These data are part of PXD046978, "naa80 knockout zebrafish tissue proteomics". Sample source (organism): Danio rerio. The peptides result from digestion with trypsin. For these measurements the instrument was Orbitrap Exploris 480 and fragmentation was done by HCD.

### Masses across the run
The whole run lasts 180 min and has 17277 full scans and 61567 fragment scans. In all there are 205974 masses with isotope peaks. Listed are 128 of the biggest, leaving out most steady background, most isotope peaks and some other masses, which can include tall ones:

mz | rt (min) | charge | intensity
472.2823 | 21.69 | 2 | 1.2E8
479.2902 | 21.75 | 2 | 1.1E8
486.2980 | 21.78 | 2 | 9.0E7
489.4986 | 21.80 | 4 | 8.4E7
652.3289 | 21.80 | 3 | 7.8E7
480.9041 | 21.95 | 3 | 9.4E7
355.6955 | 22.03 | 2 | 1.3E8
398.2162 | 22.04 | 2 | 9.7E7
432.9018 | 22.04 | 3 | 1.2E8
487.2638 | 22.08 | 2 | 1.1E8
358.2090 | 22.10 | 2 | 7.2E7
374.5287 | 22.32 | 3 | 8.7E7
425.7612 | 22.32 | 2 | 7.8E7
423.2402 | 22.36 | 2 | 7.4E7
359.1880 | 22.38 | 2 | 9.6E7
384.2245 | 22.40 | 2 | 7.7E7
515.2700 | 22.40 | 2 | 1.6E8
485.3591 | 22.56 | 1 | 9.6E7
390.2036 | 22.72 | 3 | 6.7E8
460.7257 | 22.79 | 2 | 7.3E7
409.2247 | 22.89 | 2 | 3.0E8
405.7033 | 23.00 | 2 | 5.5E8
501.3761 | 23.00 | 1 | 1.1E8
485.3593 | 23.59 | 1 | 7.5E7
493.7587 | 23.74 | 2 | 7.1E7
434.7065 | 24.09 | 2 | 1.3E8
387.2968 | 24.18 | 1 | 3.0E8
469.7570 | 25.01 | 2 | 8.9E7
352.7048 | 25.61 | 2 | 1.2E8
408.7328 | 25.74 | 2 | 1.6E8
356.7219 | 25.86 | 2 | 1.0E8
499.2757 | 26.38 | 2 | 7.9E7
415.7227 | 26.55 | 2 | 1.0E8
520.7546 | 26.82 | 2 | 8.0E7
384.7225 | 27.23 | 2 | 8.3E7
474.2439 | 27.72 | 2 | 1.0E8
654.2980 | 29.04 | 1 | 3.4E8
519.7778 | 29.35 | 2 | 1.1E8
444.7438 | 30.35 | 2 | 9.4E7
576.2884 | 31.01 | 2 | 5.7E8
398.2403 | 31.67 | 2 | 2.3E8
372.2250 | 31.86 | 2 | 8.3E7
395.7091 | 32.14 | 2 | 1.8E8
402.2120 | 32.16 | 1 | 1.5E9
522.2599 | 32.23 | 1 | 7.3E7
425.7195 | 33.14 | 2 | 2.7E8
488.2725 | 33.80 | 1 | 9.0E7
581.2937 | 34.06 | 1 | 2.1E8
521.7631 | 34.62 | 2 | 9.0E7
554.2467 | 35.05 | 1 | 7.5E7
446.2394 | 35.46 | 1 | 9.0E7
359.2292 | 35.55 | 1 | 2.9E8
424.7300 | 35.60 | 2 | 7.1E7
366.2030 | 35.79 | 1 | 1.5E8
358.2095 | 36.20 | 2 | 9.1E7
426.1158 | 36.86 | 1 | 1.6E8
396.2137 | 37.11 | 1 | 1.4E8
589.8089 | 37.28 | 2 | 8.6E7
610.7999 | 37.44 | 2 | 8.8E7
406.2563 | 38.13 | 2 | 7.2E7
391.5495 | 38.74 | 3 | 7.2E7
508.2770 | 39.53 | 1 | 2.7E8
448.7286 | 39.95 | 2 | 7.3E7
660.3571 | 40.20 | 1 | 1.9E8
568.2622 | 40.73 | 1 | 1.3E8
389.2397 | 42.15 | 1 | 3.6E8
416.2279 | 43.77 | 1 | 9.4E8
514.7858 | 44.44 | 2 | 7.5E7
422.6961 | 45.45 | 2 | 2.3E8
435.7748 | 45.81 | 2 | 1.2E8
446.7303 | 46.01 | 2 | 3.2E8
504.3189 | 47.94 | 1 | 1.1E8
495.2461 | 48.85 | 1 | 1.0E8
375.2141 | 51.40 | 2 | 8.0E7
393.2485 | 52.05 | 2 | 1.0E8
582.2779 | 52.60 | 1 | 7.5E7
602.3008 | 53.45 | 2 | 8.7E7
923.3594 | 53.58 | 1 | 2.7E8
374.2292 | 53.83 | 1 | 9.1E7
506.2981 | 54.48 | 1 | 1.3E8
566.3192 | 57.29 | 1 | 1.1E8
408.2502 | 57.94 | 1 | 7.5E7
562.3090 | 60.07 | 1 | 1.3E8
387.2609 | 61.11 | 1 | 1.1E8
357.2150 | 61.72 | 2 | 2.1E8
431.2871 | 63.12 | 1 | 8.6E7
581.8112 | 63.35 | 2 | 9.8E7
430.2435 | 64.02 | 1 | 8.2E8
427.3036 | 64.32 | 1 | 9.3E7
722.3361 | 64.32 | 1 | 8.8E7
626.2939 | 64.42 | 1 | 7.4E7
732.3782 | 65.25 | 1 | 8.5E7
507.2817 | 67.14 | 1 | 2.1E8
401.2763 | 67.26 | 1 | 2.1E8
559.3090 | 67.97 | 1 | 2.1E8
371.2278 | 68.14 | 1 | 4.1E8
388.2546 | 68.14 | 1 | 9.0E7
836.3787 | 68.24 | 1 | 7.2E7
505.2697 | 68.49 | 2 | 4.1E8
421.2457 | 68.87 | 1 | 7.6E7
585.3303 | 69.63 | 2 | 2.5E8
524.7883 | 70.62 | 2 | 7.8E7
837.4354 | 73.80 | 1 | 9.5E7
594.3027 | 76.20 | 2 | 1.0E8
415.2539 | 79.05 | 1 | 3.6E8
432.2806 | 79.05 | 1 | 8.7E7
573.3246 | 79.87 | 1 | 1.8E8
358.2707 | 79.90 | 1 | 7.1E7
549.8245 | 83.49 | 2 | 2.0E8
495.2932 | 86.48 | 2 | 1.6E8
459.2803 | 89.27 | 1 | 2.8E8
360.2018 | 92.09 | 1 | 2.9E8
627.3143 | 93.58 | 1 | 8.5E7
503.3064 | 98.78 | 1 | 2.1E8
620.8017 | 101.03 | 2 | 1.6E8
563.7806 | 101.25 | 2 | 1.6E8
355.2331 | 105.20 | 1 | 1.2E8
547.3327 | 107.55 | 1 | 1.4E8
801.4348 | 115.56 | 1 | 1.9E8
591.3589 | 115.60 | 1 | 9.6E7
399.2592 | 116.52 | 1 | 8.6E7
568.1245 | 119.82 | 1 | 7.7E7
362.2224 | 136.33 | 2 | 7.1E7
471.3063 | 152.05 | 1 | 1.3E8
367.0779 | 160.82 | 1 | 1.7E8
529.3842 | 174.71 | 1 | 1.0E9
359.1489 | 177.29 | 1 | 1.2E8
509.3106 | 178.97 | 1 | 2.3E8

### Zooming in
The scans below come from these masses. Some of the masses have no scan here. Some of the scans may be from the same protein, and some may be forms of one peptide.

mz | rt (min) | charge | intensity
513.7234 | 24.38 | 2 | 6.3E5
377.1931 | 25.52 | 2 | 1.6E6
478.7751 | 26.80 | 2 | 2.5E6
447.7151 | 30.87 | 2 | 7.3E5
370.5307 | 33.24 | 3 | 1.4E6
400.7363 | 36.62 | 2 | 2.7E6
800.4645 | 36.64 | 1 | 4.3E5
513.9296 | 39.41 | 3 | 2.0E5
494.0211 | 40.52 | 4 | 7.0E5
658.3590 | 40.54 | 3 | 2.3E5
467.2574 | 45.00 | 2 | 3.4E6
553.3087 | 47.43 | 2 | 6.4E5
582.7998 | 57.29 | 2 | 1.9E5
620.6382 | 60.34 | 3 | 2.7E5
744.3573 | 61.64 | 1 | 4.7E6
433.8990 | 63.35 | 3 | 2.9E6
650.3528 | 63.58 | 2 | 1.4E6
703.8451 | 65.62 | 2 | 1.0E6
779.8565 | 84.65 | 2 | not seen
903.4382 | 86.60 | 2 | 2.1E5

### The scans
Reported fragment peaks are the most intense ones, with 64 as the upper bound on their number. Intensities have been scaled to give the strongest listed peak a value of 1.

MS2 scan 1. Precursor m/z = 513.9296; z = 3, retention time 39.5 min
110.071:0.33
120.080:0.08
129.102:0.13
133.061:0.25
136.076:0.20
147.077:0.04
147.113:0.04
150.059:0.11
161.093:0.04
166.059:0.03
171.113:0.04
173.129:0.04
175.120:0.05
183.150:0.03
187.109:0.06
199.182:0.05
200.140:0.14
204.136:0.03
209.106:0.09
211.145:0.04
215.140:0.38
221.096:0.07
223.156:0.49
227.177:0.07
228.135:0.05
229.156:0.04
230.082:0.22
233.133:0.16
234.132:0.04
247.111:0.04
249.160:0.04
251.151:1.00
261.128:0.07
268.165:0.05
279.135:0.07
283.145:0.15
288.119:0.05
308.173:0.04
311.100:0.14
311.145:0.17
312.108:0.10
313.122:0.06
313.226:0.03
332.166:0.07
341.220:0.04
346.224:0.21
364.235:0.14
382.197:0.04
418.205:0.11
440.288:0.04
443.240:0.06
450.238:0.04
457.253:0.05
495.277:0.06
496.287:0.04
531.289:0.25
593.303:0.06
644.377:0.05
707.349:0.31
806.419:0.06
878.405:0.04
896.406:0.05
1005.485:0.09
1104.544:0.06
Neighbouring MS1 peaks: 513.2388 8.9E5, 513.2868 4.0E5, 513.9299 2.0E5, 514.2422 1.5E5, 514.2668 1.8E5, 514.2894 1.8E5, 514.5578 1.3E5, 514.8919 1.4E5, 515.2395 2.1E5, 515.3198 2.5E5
Identified fragments:
175.12	y1
418.21	y3
531.29	y4
644.38	y5
1005.49	y9
1104.54	y10
228.14	b2
896.41	b9
878.41	b9-H2O
200.14	a2
110.07	Imm-H
Candidate peptides:
- NIAHVC(+57.02)GGSIINER (0.99)
Protein: Suppressor of tumorigenicity 14 protein homolog (st14a, A0A8M1N8U6)

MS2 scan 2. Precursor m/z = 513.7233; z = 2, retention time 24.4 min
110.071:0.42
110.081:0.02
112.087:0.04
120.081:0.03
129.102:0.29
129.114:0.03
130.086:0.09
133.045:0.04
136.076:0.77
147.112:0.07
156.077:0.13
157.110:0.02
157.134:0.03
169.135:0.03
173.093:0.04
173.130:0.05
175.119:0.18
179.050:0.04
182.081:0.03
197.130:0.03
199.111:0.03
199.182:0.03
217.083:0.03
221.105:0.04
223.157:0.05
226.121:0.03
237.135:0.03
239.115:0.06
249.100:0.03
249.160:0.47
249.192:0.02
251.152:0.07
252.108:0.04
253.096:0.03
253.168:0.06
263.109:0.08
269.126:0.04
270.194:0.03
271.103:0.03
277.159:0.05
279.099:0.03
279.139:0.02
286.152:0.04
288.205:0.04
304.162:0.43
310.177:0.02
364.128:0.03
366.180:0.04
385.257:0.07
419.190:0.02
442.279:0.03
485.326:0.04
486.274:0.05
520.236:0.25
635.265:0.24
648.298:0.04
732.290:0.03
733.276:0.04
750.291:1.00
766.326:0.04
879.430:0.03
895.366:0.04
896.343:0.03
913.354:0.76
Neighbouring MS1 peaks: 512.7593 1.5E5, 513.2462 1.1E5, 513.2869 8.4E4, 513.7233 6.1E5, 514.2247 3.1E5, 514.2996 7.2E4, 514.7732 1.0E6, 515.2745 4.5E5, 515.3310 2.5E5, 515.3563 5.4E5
Identified fragments:
175.12	y1
304.16	y2
419.19	y3
520.24	y4
635.27	y5
750.29	y6
913.35	y7
277.16	b2
157.11	y1-H2O
286.15	y2-H2O
252.11	y4-NH3++
249.16	a2
217.08	int(DT)
279.10	int(YD)
112.09	Imm-R-NH3
129.11	Imm-R
136.08	Imm-Y
Candidate peptides:
- IYDDTDER (0.99)
Protein: Uncharacterized protein si:rp71-36a1.3 (si:rp71-36a1.3, A0A8M1RTG2)

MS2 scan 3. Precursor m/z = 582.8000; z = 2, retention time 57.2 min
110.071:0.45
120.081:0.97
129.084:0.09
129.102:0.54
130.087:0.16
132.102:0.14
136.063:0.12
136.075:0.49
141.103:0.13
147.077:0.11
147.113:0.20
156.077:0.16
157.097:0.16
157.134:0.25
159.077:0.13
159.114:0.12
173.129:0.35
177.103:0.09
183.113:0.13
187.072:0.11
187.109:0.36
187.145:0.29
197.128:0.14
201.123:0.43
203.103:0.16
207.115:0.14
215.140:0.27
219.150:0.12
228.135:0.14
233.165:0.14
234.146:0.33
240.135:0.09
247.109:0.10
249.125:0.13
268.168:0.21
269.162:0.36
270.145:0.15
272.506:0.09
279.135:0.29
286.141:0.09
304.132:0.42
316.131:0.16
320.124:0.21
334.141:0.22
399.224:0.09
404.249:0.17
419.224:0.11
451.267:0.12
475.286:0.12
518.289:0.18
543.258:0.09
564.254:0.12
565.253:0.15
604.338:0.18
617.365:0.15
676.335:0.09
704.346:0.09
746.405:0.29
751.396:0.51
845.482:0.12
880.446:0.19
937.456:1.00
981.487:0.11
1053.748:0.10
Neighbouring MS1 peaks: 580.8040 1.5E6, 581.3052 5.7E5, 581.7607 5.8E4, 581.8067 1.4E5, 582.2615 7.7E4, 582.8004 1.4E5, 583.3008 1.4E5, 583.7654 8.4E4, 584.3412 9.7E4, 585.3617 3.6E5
Identified fragments:
147.11	y1
234.15	y2
419.22	y4
518.29	y5
617.37	y6
746.41	y7
845.48	y8
320.12	b3
129.10	y1-H2O
130.09	y1-NH3
120.08	Imm-F
Candidate peptides:
- GDFVEVVGQSK (0.99)
Protein: Suppressor of tumorigenicity 14 protein homolog (st14a, A0A8M1N8U6)

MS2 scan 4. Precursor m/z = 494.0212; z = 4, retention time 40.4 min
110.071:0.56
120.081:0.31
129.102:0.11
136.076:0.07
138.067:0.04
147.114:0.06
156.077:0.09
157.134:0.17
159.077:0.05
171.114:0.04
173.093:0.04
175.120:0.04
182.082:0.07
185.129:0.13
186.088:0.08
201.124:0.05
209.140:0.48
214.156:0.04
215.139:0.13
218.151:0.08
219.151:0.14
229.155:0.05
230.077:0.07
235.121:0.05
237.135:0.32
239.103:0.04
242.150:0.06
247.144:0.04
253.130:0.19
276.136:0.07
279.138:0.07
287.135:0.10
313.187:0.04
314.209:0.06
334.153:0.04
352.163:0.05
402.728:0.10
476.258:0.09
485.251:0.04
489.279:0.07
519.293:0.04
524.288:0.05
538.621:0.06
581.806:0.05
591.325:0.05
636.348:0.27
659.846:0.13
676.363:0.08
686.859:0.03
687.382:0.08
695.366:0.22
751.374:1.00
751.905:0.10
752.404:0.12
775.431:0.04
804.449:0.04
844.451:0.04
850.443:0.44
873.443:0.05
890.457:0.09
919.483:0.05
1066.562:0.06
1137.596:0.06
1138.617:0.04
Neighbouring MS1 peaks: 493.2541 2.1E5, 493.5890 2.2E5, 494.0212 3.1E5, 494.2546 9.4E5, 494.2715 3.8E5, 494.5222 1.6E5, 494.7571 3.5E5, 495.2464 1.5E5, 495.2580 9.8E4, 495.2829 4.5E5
Identified fragments:
156.08	y1
253.13	y2
591.33	y5
804.45	y7
402.73	y7++
919.48	y8
524.29	y9++
581.81	y10++
659.85	y12++
695.37	y13++
751.91	y14++
844.45	y16++
185.13	b2
138.07	y1-H2O
235.12	y2-H2O
686.86	y13-NH3++
157.13	a2
242.15	int(IAG)
287.14	int(TGQ)
313.19	int(QIA)
110.07	Imm-H
752.40	y14++ isotope
Candidate peptides:
- IATGQIAGVDKDGRPLQPH (0.99)
Protein: Echinoderm microtubule-associated protein-like 4 isoform X1 (eml4, A0AC58H3P8)

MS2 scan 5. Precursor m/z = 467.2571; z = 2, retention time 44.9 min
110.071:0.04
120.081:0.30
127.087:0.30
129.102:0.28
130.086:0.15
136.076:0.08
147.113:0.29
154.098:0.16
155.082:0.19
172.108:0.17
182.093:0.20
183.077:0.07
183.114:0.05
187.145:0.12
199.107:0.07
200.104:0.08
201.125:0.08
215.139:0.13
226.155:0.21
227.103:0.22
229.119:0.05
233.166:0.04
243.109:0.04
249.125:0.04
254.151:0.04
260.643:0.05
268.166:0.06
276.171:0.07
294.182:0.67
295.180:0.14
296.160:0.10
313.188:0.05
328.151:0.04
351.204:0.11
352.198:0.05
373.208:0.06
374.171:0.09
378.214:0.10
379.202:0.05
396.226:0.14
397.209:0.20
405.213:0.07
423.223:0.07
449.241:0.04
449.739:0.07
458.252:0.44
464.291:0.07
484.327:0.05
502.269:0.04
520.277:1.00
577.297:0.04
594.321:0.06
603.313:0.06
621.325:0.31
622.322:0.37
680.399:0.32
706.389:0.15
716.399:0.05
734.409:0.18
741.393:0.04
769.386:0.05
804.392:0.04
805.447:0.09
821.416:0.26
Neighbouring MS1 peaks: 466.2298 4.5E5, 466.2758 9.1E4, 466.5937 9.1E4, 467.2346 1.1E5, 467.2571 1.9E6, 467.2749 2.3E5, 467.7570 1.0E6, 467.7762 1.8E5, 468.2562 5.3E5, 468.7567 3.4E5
Identified fragments:
147.11	y1
294.18	y2
423.22	y3
520.28	y4
260.64	y4++
621.33	y5
734.41	y6
805.45	y7
200.10	b2
313.19	b3
129.10	y1-H2O
130.09	y1-NH3
276.17	y2-H2O
405.21	y3-H2O
502.27	y4-H2O
603.31	y5-H2O
716.40	y6-H2O
182.09	b2-H2O
183.08	b2-NH3
295.18	b3-H2O
296.16	b3-NH3
396.23	b4-H2O
397.21	b4-NH3
622.32	b6-H2O
769.39	b7-H2O
172.11	a2
458.25	prec-H2O++
187.15	int(LT-CO)
199.11	int(TP)
215.14	int(LT)
227.10	int(PE)
328.15	int(TPE)
374.17	int(PEF)
120.08	Imm-F
Candidate peptides:
- QALTPEFK (0.99)
Protein: Serine hydroxymethyltransferase (shmt1, Q7SXN1)

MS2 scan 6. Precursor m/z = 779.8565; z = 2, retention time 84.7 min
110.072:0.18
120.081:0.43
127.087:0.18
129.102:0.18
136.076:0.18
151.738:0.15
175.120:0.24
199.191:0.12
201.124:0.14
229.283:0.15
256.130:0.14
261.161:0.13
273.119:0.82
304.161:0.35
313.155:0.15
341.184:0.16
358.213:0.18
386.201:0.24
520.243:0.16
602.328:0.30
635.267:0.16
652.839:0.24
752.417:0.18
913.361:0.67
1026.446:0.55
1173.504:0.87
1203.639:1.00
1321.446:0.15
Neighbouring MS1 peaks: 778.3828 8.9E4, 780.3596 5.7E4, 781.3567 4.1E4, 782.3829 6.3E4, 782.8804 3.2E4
Compared with scan 2, the neutral mass is about 532.27 Da heavier. Recurring here: that scan's y1, y2, y4, y5 and y7.
Identified fragments:
175.12	y1
304.16	y2
520.24	y4
635.27	y5
913.36	y7
1026.45	y8
1173.50	y9
273.12	b3
386.20	b4
358.21	a4
261.16	int(IF)
120.08	Imm-F
136.08	Imm-Y
Candidate peptides:
- TGNIFIYDDTDER (0.99)
Protein: Uncharacterized protein si:rp71-36a1.3 (si:rp71-36a1.3, A0A8M1RTG2)

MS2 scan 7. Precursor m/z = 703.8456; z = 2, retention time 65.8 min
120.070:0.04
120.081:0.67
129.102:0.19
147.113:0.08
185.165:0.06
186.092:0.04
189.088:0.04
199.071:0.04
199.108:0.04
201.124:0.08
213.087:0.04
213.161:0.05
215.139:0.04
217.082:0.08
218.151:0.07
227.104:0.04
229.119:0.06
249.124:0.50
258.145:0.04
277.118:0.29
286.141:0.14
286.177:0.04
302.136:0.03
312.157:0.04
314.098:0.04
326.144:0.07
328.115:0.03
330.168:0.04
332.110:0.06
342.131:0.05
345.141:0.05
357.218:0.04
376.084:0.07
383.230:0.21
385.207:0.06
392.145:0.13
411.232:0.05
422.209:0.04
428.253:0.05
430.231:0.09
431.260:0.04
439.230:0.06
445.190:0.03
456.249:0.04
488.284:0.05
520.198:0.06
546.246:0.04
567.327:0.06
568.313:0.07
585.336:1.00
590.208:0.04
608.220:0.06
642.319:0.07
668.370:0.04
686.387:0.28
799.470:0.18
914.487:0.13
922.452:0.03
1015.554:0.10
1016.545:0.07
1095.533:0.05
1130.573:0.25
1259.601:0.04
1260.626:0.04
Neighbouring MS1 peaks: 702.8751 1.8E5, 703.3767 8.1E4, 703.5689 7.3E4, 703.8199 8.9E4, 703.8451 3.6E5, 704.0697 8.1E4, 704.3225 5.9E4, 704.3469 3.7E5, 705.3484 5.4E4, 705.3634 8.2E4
Identified fragments:
147.11	y1
431.26	y4
488.28	y5
585.34	y6
686.39	y7
799.47	y8
914.49	y9
1015.55	y10
1130.57	y11
1259.60	y12
277.12	b2
392.15	b3
608.22	b5
129.10	y1-H2O
357.22	y3-NH3
568.31	y6-NH3
668.37	y7-H2O
590.21	b5-H2O
249.12	a2
189.09	int(DT-CO)
199.07	int(DT-H2O)
199.11	int(TP)
201.12	int(DL-CO)
215.14	int(LT)
217.08	int(DT)
229.12	int(DL)
312.16	int(TDL-H2O)
314.10	int(DTD-H2O)
326.14	int(PGGN)
330.17	int(TDL)
332.11	int(DTD)
439.23	int(PGGNL)
120.08	Imm-F
Candidate peptides:
- FEDTDLTPGGNLK (0.99)
Protein: Uncharacterized protein si:rp71-36a1.3 (si:rp71-36a1.3, A0A8M1RTG2)

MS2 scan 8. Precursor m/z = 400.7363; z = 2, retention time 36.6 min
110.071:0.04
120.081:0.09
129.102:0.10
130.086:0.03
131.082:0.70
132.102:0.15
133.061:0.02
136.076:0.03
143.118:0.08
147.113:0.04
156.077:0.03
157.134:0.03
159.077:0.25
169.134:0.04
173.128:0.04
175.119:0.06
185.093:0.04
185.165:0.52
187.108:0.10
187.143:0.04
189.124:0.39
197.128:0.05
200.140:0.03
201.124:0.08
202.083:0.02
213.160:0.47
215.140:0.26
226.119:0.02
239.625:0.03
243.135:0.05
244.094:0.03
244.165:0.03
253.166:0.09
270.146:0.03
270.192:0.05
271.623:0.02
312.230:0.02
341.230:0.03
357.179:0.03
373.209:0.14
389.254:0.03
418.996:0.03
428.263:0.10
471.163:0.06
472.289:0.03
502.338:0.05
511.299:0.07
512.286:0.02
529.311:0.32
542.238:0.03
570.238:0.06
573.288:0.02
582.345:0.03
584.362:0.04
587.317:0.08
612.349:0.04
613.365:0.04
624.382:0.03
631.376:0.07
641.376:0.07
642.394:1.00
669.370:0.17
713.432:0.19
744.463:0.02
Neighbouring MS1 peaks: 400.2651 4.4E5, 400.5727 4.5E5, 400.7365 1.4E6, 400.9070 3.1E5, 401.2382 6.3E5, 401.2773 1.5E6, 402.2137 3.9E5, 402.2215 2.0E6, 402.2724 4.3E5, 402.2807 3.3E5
Identified fragments:
132.10	y1
189.12	y2
373.21	y4
529.31	y5
642.39	y6
713.43	y7
159.08	b2
428.26	b4
612.35	b6
669.37	b7
511.30	y5-H2O
512.29	y5-NH3
624.38	y6-H2O
131.08	a2
244.17	a3
641.38	a7
185.09	int(PS)
270.19	int(LR)
341.23	int(ALR)
Candidate peptides:
- SALRPSGL (0.99)
Protein: Serine hydroxymethyltransferase (shmt1, Q7SXN1)

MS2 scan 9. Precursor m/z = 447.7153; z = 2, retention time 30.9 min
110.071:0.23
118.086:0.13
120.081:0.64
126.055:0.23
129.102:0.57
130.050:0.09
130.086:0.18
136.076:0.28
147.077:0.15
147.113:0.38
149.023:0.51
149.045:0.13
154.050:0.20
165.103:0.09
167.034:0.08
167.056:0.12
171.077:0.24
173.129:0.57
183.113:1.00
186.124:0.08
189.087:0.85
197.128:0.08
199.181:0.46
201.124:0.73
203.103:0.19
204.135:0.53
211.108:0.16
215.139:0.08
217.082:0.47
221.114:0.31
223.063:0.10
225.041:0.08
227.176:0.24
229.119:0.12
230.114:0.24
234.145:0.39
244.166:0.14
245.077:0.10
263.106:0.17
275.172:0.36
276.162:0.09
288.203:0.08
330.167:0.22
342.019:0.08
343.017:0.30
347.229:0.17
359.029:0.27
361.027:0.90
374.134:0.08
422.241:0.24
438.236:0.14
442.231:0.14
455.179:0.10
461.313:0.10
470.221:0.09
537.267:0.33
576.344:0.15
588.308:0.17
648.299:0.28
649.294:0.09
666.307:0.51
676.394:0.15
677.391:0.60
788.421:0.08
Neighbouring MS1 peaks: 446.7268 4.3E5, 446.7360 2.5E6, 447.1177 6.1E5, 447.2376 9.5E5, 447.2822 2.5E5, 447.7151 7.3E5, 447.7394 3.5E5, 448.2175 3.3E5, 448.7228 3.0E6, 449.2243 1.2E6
Identified fragments:
147.11	y1
204.14	y2
275.17	y3
422.24	y4
537.27	y5
666.31	y6
229.12	b2
129.10	y1-H2O
130.09	y1-NH3
186.12	y2-H2O
648.30	y6-H2O
211.11	b2-H2O
455.18	b4-H2O
201.12	a2
330.17	a3
120.08	Imm-F
Candidate peptides:
- EVEDFAGK (0.99)
Protein: Serine hydroxymethyltransferase (shmt1, Q7SXN1)

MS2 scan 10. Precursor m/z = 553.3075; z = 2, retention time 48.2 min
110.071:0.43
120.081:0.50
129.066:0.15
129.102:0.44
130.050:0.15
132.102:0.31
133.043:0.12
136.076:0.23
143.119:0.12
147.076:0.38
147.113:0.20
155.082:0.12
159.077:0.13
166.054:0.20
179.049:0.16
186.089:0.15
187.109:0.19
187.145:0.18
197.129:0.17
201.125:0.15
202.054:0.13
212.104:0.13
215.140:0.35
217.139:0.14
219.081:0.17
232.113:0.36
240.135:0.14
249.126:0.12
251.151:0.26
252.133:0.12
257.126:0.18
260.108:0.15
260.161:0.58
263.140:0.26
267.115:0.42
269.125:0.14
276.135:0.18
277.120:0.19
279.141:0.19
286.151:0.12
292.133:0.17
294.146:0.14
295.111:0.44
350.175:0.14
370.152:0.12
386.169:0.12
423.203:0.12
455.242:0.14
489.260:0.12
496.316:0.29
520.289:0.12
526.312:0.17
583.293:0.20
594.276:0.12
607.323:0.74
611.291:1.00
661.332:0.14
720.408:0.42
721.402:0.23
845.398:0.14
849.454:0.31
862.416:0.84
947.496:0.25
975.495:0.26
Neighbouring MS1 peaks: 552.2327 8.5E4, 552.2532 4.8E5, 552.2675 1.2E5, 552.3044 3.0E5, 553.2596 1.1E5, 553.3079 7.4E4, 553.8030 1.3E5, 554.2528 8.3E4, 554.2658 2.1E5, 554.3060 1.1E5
Identified fragments: no ion series assigned
Candidate peptides: no confident match

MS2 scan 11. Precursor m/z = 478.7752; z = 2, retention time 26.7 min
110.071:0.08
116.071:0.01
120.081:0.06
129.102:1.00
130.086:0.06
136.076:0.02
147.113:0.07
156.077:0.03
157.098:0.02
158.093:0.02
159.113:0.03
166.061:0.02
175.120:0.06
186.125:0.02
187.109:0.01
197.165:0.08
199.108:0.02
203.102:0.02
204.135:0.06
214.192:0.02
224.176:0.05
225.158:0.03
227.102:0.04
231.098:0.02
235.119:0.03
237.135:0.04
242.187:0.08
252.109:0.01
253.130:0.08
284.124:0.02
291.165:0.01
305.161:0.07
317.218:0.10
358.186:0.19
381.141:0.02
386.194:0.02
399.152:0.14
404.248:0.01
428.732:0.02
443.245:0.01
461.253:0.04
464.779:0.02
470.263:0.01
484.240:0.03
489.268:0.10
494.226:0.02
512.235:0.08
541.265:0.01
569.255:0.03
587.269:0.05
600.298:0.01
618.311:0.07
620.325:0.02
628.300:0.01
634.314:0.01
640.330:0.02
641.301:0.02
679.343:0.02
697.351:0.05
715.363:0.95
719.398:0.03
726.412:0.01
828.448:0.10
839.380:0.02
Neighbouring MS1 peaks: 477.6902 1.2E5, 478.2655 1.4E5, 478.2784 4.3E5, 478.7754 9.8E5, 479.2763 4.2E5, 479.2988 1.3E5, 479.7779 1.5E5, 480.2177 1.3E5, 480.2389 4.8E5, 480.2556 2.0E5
Identified fragments:
147.11	y1
204.14	y2
317.22	y3
489.27	y5
618.31	y6
715.36	y7
358.19	y7++
828.45	y8
242.19	b2
640.33	b6
129.10	y1-H2O
130.09	y1-NH3
186.13	y2-H2O
187.11	y2-NH3
600.30	y6-H2O
697.35	y7-H2O
224.18	b2-H2O
225.16	b2-NH3
214.19	a2
470.26	prec-NH3++
199.11	int(PE-CO)
227.10	int(PE)
284.12	int(PEG)
399.15	int(PEGD)
512.24	int(PEGDL)
569.26	int(PEGDLG)
Candidate peptides:
- KLPEGDLGK (0.99)
Protein: Eukaryotic translation initiation factor 5A-2 isoform X1 (eif5a2, A0AC58GMW1)

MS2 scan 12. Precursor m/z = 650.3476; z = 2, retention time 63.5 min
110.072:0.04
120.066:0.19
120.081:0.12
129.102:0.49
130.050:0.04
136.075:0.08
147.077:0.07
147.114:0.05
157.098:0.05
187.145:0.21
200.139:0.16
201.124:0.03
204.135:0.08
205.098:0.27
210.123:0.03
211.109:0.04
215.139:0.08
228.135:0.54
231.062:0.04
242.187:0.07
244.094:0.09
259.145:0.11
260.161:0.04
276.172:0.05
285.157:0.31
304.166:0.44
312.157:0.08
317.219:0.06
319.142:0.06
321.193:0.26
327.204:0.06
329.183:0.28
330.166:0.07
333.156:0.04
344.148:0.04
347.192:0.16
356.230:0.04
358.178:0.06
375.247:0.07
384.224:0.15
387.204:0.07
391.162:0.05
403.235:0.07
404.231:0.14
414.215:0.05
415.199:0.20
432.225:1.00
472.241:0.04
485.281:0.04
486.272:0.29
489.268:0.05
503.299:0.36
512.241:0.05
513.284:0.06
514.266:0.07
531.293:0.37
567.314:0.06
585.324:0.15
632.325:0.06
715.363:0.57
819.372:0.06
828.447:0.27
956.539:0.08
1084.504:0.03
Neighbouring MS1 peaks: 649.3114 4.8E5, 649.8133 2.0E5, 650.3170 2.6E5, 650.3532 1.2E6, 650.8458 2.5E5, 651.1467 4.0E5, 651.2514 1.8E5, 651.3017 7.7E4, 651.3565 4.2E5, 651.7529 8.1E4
Relative to scan 11, the neutral mass is about 343.14 Da heavier. The peaks in common include scan 11's y1, y2, y3, y5, y7 and y8. Shifted by that mass: that scan's b2 to 585.32 (b5 here).
Identified fragments:
147.11	y1
204.14	y2
317.22	y3
489.27	y5
715.36	y7
828.45	y8
956.54	y9
231.06	b2
344.15	b3
472.24	b4
585.32	b5
129.10	y1-H2O
567.31	b5-H2O
Candidate peptides:
- DDLKLPEGDLGK (0.99)
Protein: Eukaryotic translation initiation factor 5A-2 isoform X1 (eif5a2, A0AC58GMW1)

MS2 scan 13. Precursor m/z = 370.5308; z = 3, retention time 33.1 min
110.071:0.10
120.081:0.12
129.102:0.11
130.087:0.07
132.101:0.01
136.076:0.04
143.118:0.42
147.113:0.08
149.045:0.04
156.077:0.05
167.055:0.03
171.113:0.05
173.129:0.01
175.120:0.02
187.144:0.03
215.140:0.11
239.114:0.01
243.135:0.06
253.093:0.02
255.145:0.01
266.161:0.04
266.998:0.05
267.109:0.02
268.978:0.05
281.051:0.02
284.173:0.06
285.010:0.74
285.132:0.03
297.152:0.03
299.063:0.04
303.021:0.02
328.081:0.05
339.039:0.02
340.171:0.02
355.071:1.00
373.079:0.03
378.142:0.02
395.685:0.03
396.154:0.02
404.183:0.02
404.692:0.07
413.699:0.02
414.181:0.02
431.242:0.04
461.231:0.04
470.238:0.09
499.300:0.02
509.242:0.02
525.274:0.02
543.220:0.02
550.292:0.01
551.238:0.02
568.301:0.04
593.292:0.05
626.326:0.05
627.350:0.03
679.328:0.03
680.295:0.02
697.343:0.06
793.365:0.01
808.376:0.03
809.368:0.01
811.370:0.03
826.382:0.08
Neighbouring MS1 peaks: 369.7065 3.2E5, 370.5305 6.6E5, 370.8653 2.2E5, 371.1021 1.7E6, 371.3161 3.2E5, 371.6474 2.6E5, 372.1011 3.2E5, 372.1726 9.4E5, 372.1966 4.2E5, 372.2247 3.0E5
Identified fragments:
147.11	y1
284.17	y2
431.24	y3
568.30	y4
697.34	y5
826.38	y6
413.70	y6++
470.24	y7++
171.11	b2
340.17	b6++
129.10	y1-H2O
130.09	y1-NH3
266.16	y2-H2O
550.29	y4-H2O
808.38	y6-H2O
809.37	y6-NH3
404.69	y6-H2O++
461.23	y7-H2O++
143.12	a2
378.14	int(EEH-H2O)
396.15	int(EEH)
414.18	int(EHF)
543.22	int(EEHF)
551.24	int(EHFH)
110.07	Imm-H
120.08	Imm-F
Candidate peptides:
- GLLEEHFHK (0.99)
Protein: Serine hydroxymethyltransferase (shmt1, Q7SXN1)

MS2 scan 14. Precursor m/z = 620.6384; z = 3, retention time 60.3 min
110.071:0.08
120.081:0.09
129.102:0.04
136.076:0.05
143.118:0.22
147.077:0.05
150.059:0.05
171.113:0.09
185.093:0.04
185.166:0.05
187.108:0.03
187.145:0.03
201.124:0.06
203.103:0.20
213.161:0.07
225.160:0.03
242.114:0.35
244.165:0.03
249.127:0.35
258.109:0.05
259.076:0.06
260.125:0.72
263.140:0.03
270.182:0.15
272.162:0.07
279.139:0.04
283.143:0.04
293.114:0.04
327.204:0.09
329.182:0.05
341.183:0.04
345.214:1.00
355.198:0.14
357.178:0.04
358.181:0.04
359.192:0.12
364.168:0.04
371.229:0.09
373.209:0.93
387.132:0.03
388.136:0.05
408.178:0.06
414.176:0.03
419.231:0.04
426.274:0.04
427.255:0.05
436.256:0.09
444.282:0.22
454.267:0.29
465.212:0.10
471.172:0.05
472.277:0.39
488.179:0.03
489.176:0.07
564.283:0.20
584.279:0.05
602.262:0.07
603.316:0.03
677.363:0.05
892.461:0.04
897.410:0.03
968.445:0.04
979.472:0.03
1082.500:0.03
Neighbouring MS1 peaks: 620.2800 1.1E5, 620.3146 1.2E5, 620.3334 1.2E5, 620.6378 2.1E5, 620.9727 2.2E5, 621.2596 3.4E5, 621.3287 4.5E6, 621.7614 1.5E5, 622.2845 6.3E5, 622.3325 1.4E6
Identified fragments:
364.17	y3
465.21	y4
564.28	y5
677.36	y6
892.46	y8
171.11	b2
584.28	b5
897.41	b8
968.45	b9
1082.50	b10
129.10	y1-H2O
187.11	y2-NH3
143.12	a2
272.16	a3
110.07	Imm-H
120.08	Imm-F
Candidate peptides:
- AVEFHPTDANTIVTC(+57.02)GK (0.98)
Protein: Echinoderm microtubule-associated protein-like 4 isoform X1 (eml4, A0AC58H3P8)

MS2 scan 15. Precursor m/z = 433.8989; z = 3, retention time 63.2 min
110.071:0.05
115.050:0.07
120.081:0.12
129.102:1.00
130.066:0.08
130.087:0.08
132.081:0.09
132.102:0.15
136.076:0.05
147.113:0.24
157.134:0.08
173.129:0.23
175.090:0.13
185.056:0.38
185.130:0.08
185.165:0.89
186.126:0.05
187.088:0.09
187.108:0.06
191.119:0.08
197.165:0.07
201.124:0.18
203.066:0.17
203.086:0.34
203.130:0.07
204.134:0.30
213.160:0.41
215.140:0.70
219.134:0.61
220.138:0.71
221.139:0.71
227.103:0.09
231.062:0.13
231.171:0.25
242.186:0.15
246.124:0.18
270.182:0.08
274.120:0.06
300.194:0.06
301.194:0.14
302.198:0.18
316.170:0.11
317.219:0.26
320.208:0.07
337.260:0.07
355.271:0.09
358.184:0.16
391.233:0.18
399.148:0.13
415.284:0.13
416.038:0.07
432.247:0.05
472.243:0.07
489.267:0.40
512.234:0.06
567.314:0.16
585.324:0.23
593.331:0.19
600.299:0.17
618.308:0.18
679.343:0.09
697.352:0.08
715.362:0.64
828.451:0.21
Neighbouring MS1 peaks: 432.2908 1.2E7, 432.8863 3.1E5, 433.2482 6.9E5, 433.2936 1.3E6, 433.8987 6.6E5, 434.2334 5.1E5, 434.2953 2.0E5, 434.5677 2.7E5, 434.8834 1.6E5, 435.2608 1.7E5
Same neutral mass as scan 12, at another charge and at about the same time. Recurring here: that scan's b4, b5, y1, y2, y3, y5, y7 and y8.
Identified fragments:
147.11	y1
204.13	y2
317.22	y3
432.25	y4
489.27	y5
618.31	y6
715.36	y7
358.18	y7++
828.45	y8
231.06	b2
472.24	b4
585.32	b5
129.10	y1-H2O
130.09	y1-NH3
186.13	y2-H2O
187.11	y2-NH3
300.19	y3-NH3
600.30	y6-H2O
697.35	y7-H2O
567.31	b5-H2O
203.07	a2
355.27	int(LKL)
399.15	int(PEGD)
512.23	int(PEGDL)
Candidate peptides:
- DDLKLPEGDLGK (0.99)
Protein: Eukaryotic translation initiation factor 5A-2 isoform X1 (eif5a2, A0AC58GMW1)

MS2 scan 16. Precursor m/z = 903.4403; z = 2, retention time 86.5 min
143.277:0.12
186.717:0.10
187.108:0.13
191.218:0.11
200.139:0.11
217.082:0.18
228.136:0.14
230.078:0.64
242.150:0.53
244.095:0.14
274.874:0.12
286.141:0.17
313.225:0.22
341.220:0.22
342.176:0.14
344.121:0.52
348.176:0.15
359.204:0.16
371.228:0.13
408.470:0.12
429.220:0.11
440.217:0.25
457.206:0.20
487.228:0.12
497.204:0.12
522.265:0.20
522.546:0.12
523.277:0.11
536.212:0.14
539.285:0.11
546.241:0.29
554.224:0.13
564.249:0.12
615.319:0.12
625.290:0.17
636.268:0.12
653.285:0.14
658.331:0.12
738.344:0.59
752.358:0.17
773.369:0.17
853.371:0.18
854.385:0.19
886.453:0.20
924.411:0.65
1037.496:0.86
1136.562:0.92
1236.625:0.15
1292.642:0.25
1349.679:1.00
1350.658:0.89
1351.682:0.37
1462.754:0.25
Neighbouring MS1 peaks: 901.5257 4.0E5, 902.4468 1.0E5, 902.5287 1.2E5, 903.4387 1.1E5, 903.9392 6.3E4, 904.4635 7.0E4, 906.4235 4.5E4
Identified fragments:
359.20	y3
522.27	y4
738.34	y6
853.37	y7
924.41	y8
1037.50	y9
1136.56	y10
1292.64	y12
1349.68	y13
1462.75	y14
230.08	b2
344.12	b3
457.21	b4
342.18	y3-NH3
497.20	b5-NH3
554.22	b6-NH3
653.29	b7-NH3
752.36	b8-NH3
200.14	int(NL-CO)
217.08	int(SE)
228.14	int(NL)
Candidate peptides:
- NDNLGGVVIADSEYPSR (0.99)
Protein: Synaptobrevin homolog YKT6 (ykt6, Q7ZUN8)

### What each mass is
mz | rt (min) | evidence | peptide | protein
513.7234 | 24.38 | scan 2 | IYDDTDER | si:rp71-36a1.3
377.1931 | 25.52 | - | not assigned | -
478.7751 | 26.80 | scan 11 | KLPEGDLGK | eif5a2
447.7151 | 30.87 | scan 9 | EVEDFAGK | shmt1
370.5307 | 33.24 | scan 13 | GLLEEHFHK | shmt1
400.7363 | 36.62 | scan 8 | SALRPSGL | shmt1
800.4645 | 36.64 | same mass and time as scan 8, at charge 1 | SALRPSGL | shmt1
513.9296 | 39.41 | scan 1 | NIAHVC(+57.02)GGSIINER | st14a
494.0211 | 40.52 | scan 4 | IATGQIAGVDKDGRPLQPH | eml4
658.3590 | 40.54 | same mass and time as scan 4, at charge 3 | IATGQIAGVDKDGRPLQPH | eml4
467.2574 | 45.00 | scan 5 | QALTPEFK | shmt1
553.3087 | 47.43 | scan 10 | not assigned | -
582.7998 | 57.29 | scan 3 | GDFVEVVGQSK | st14a
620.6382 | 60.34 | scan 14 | AVEFHPTDANTIVTC(+57.02)GK | eml4
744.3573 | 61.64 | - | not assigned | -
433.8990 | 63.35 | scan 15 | DDLKLPEGDLGK | eif5a2
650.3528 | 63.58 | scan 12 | DDLKLPEGDLGK | eif5a2
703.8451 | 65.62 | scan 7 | FEDTDLTPGGNLK | si:rp71-36a1.3
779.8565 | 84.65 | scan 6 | TGNIFIYDDTDER | si:rp71-36a1.3
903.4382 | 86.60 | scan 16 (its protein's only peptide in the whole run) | NDNLGGVVIADSEYPSR | ykt6 (rests on one peptide)

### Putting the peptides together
- Scans 1 and 3: 2 peptides of Suppressor of tumorigenicity 14 protein homolog (st14a, A0A8M1N8U6). These scans cover residues 384-394 and 618-631 of its 834 residues.
- Scans 2, 6 and 7: 3 peptides of Uncharacterized protein si:rp71-36a1.3 (si:rp71-36a1.3, A0A8M1RTG2). These scans cover residues 166-178 and 262-274 of its 385 residues.
- Scans 4 and 14: 2 peptides of Echinoderm microtubule-associated protein-like 4 isoform X1 (eml4, A0AC58H3P8). These scans cover residues 354-372 and 444-460 of its 1020 residues.
- Scans 5, 8, 9 and 13: 4 peptides of Serine hydroxymethyltransferase (shmt1, Q7SXN1). These scans cover residues 315-322, 391-398, 409-417 and 465-472 of its 481 residues.
- Scans 11, 12 and 15: 2 peptides of Eukaryotic translation initiation factor 5A-2 isoform X1 (eif5a2, A0AC58GMW1). These scans cover residues 111-122 of its 155 residues.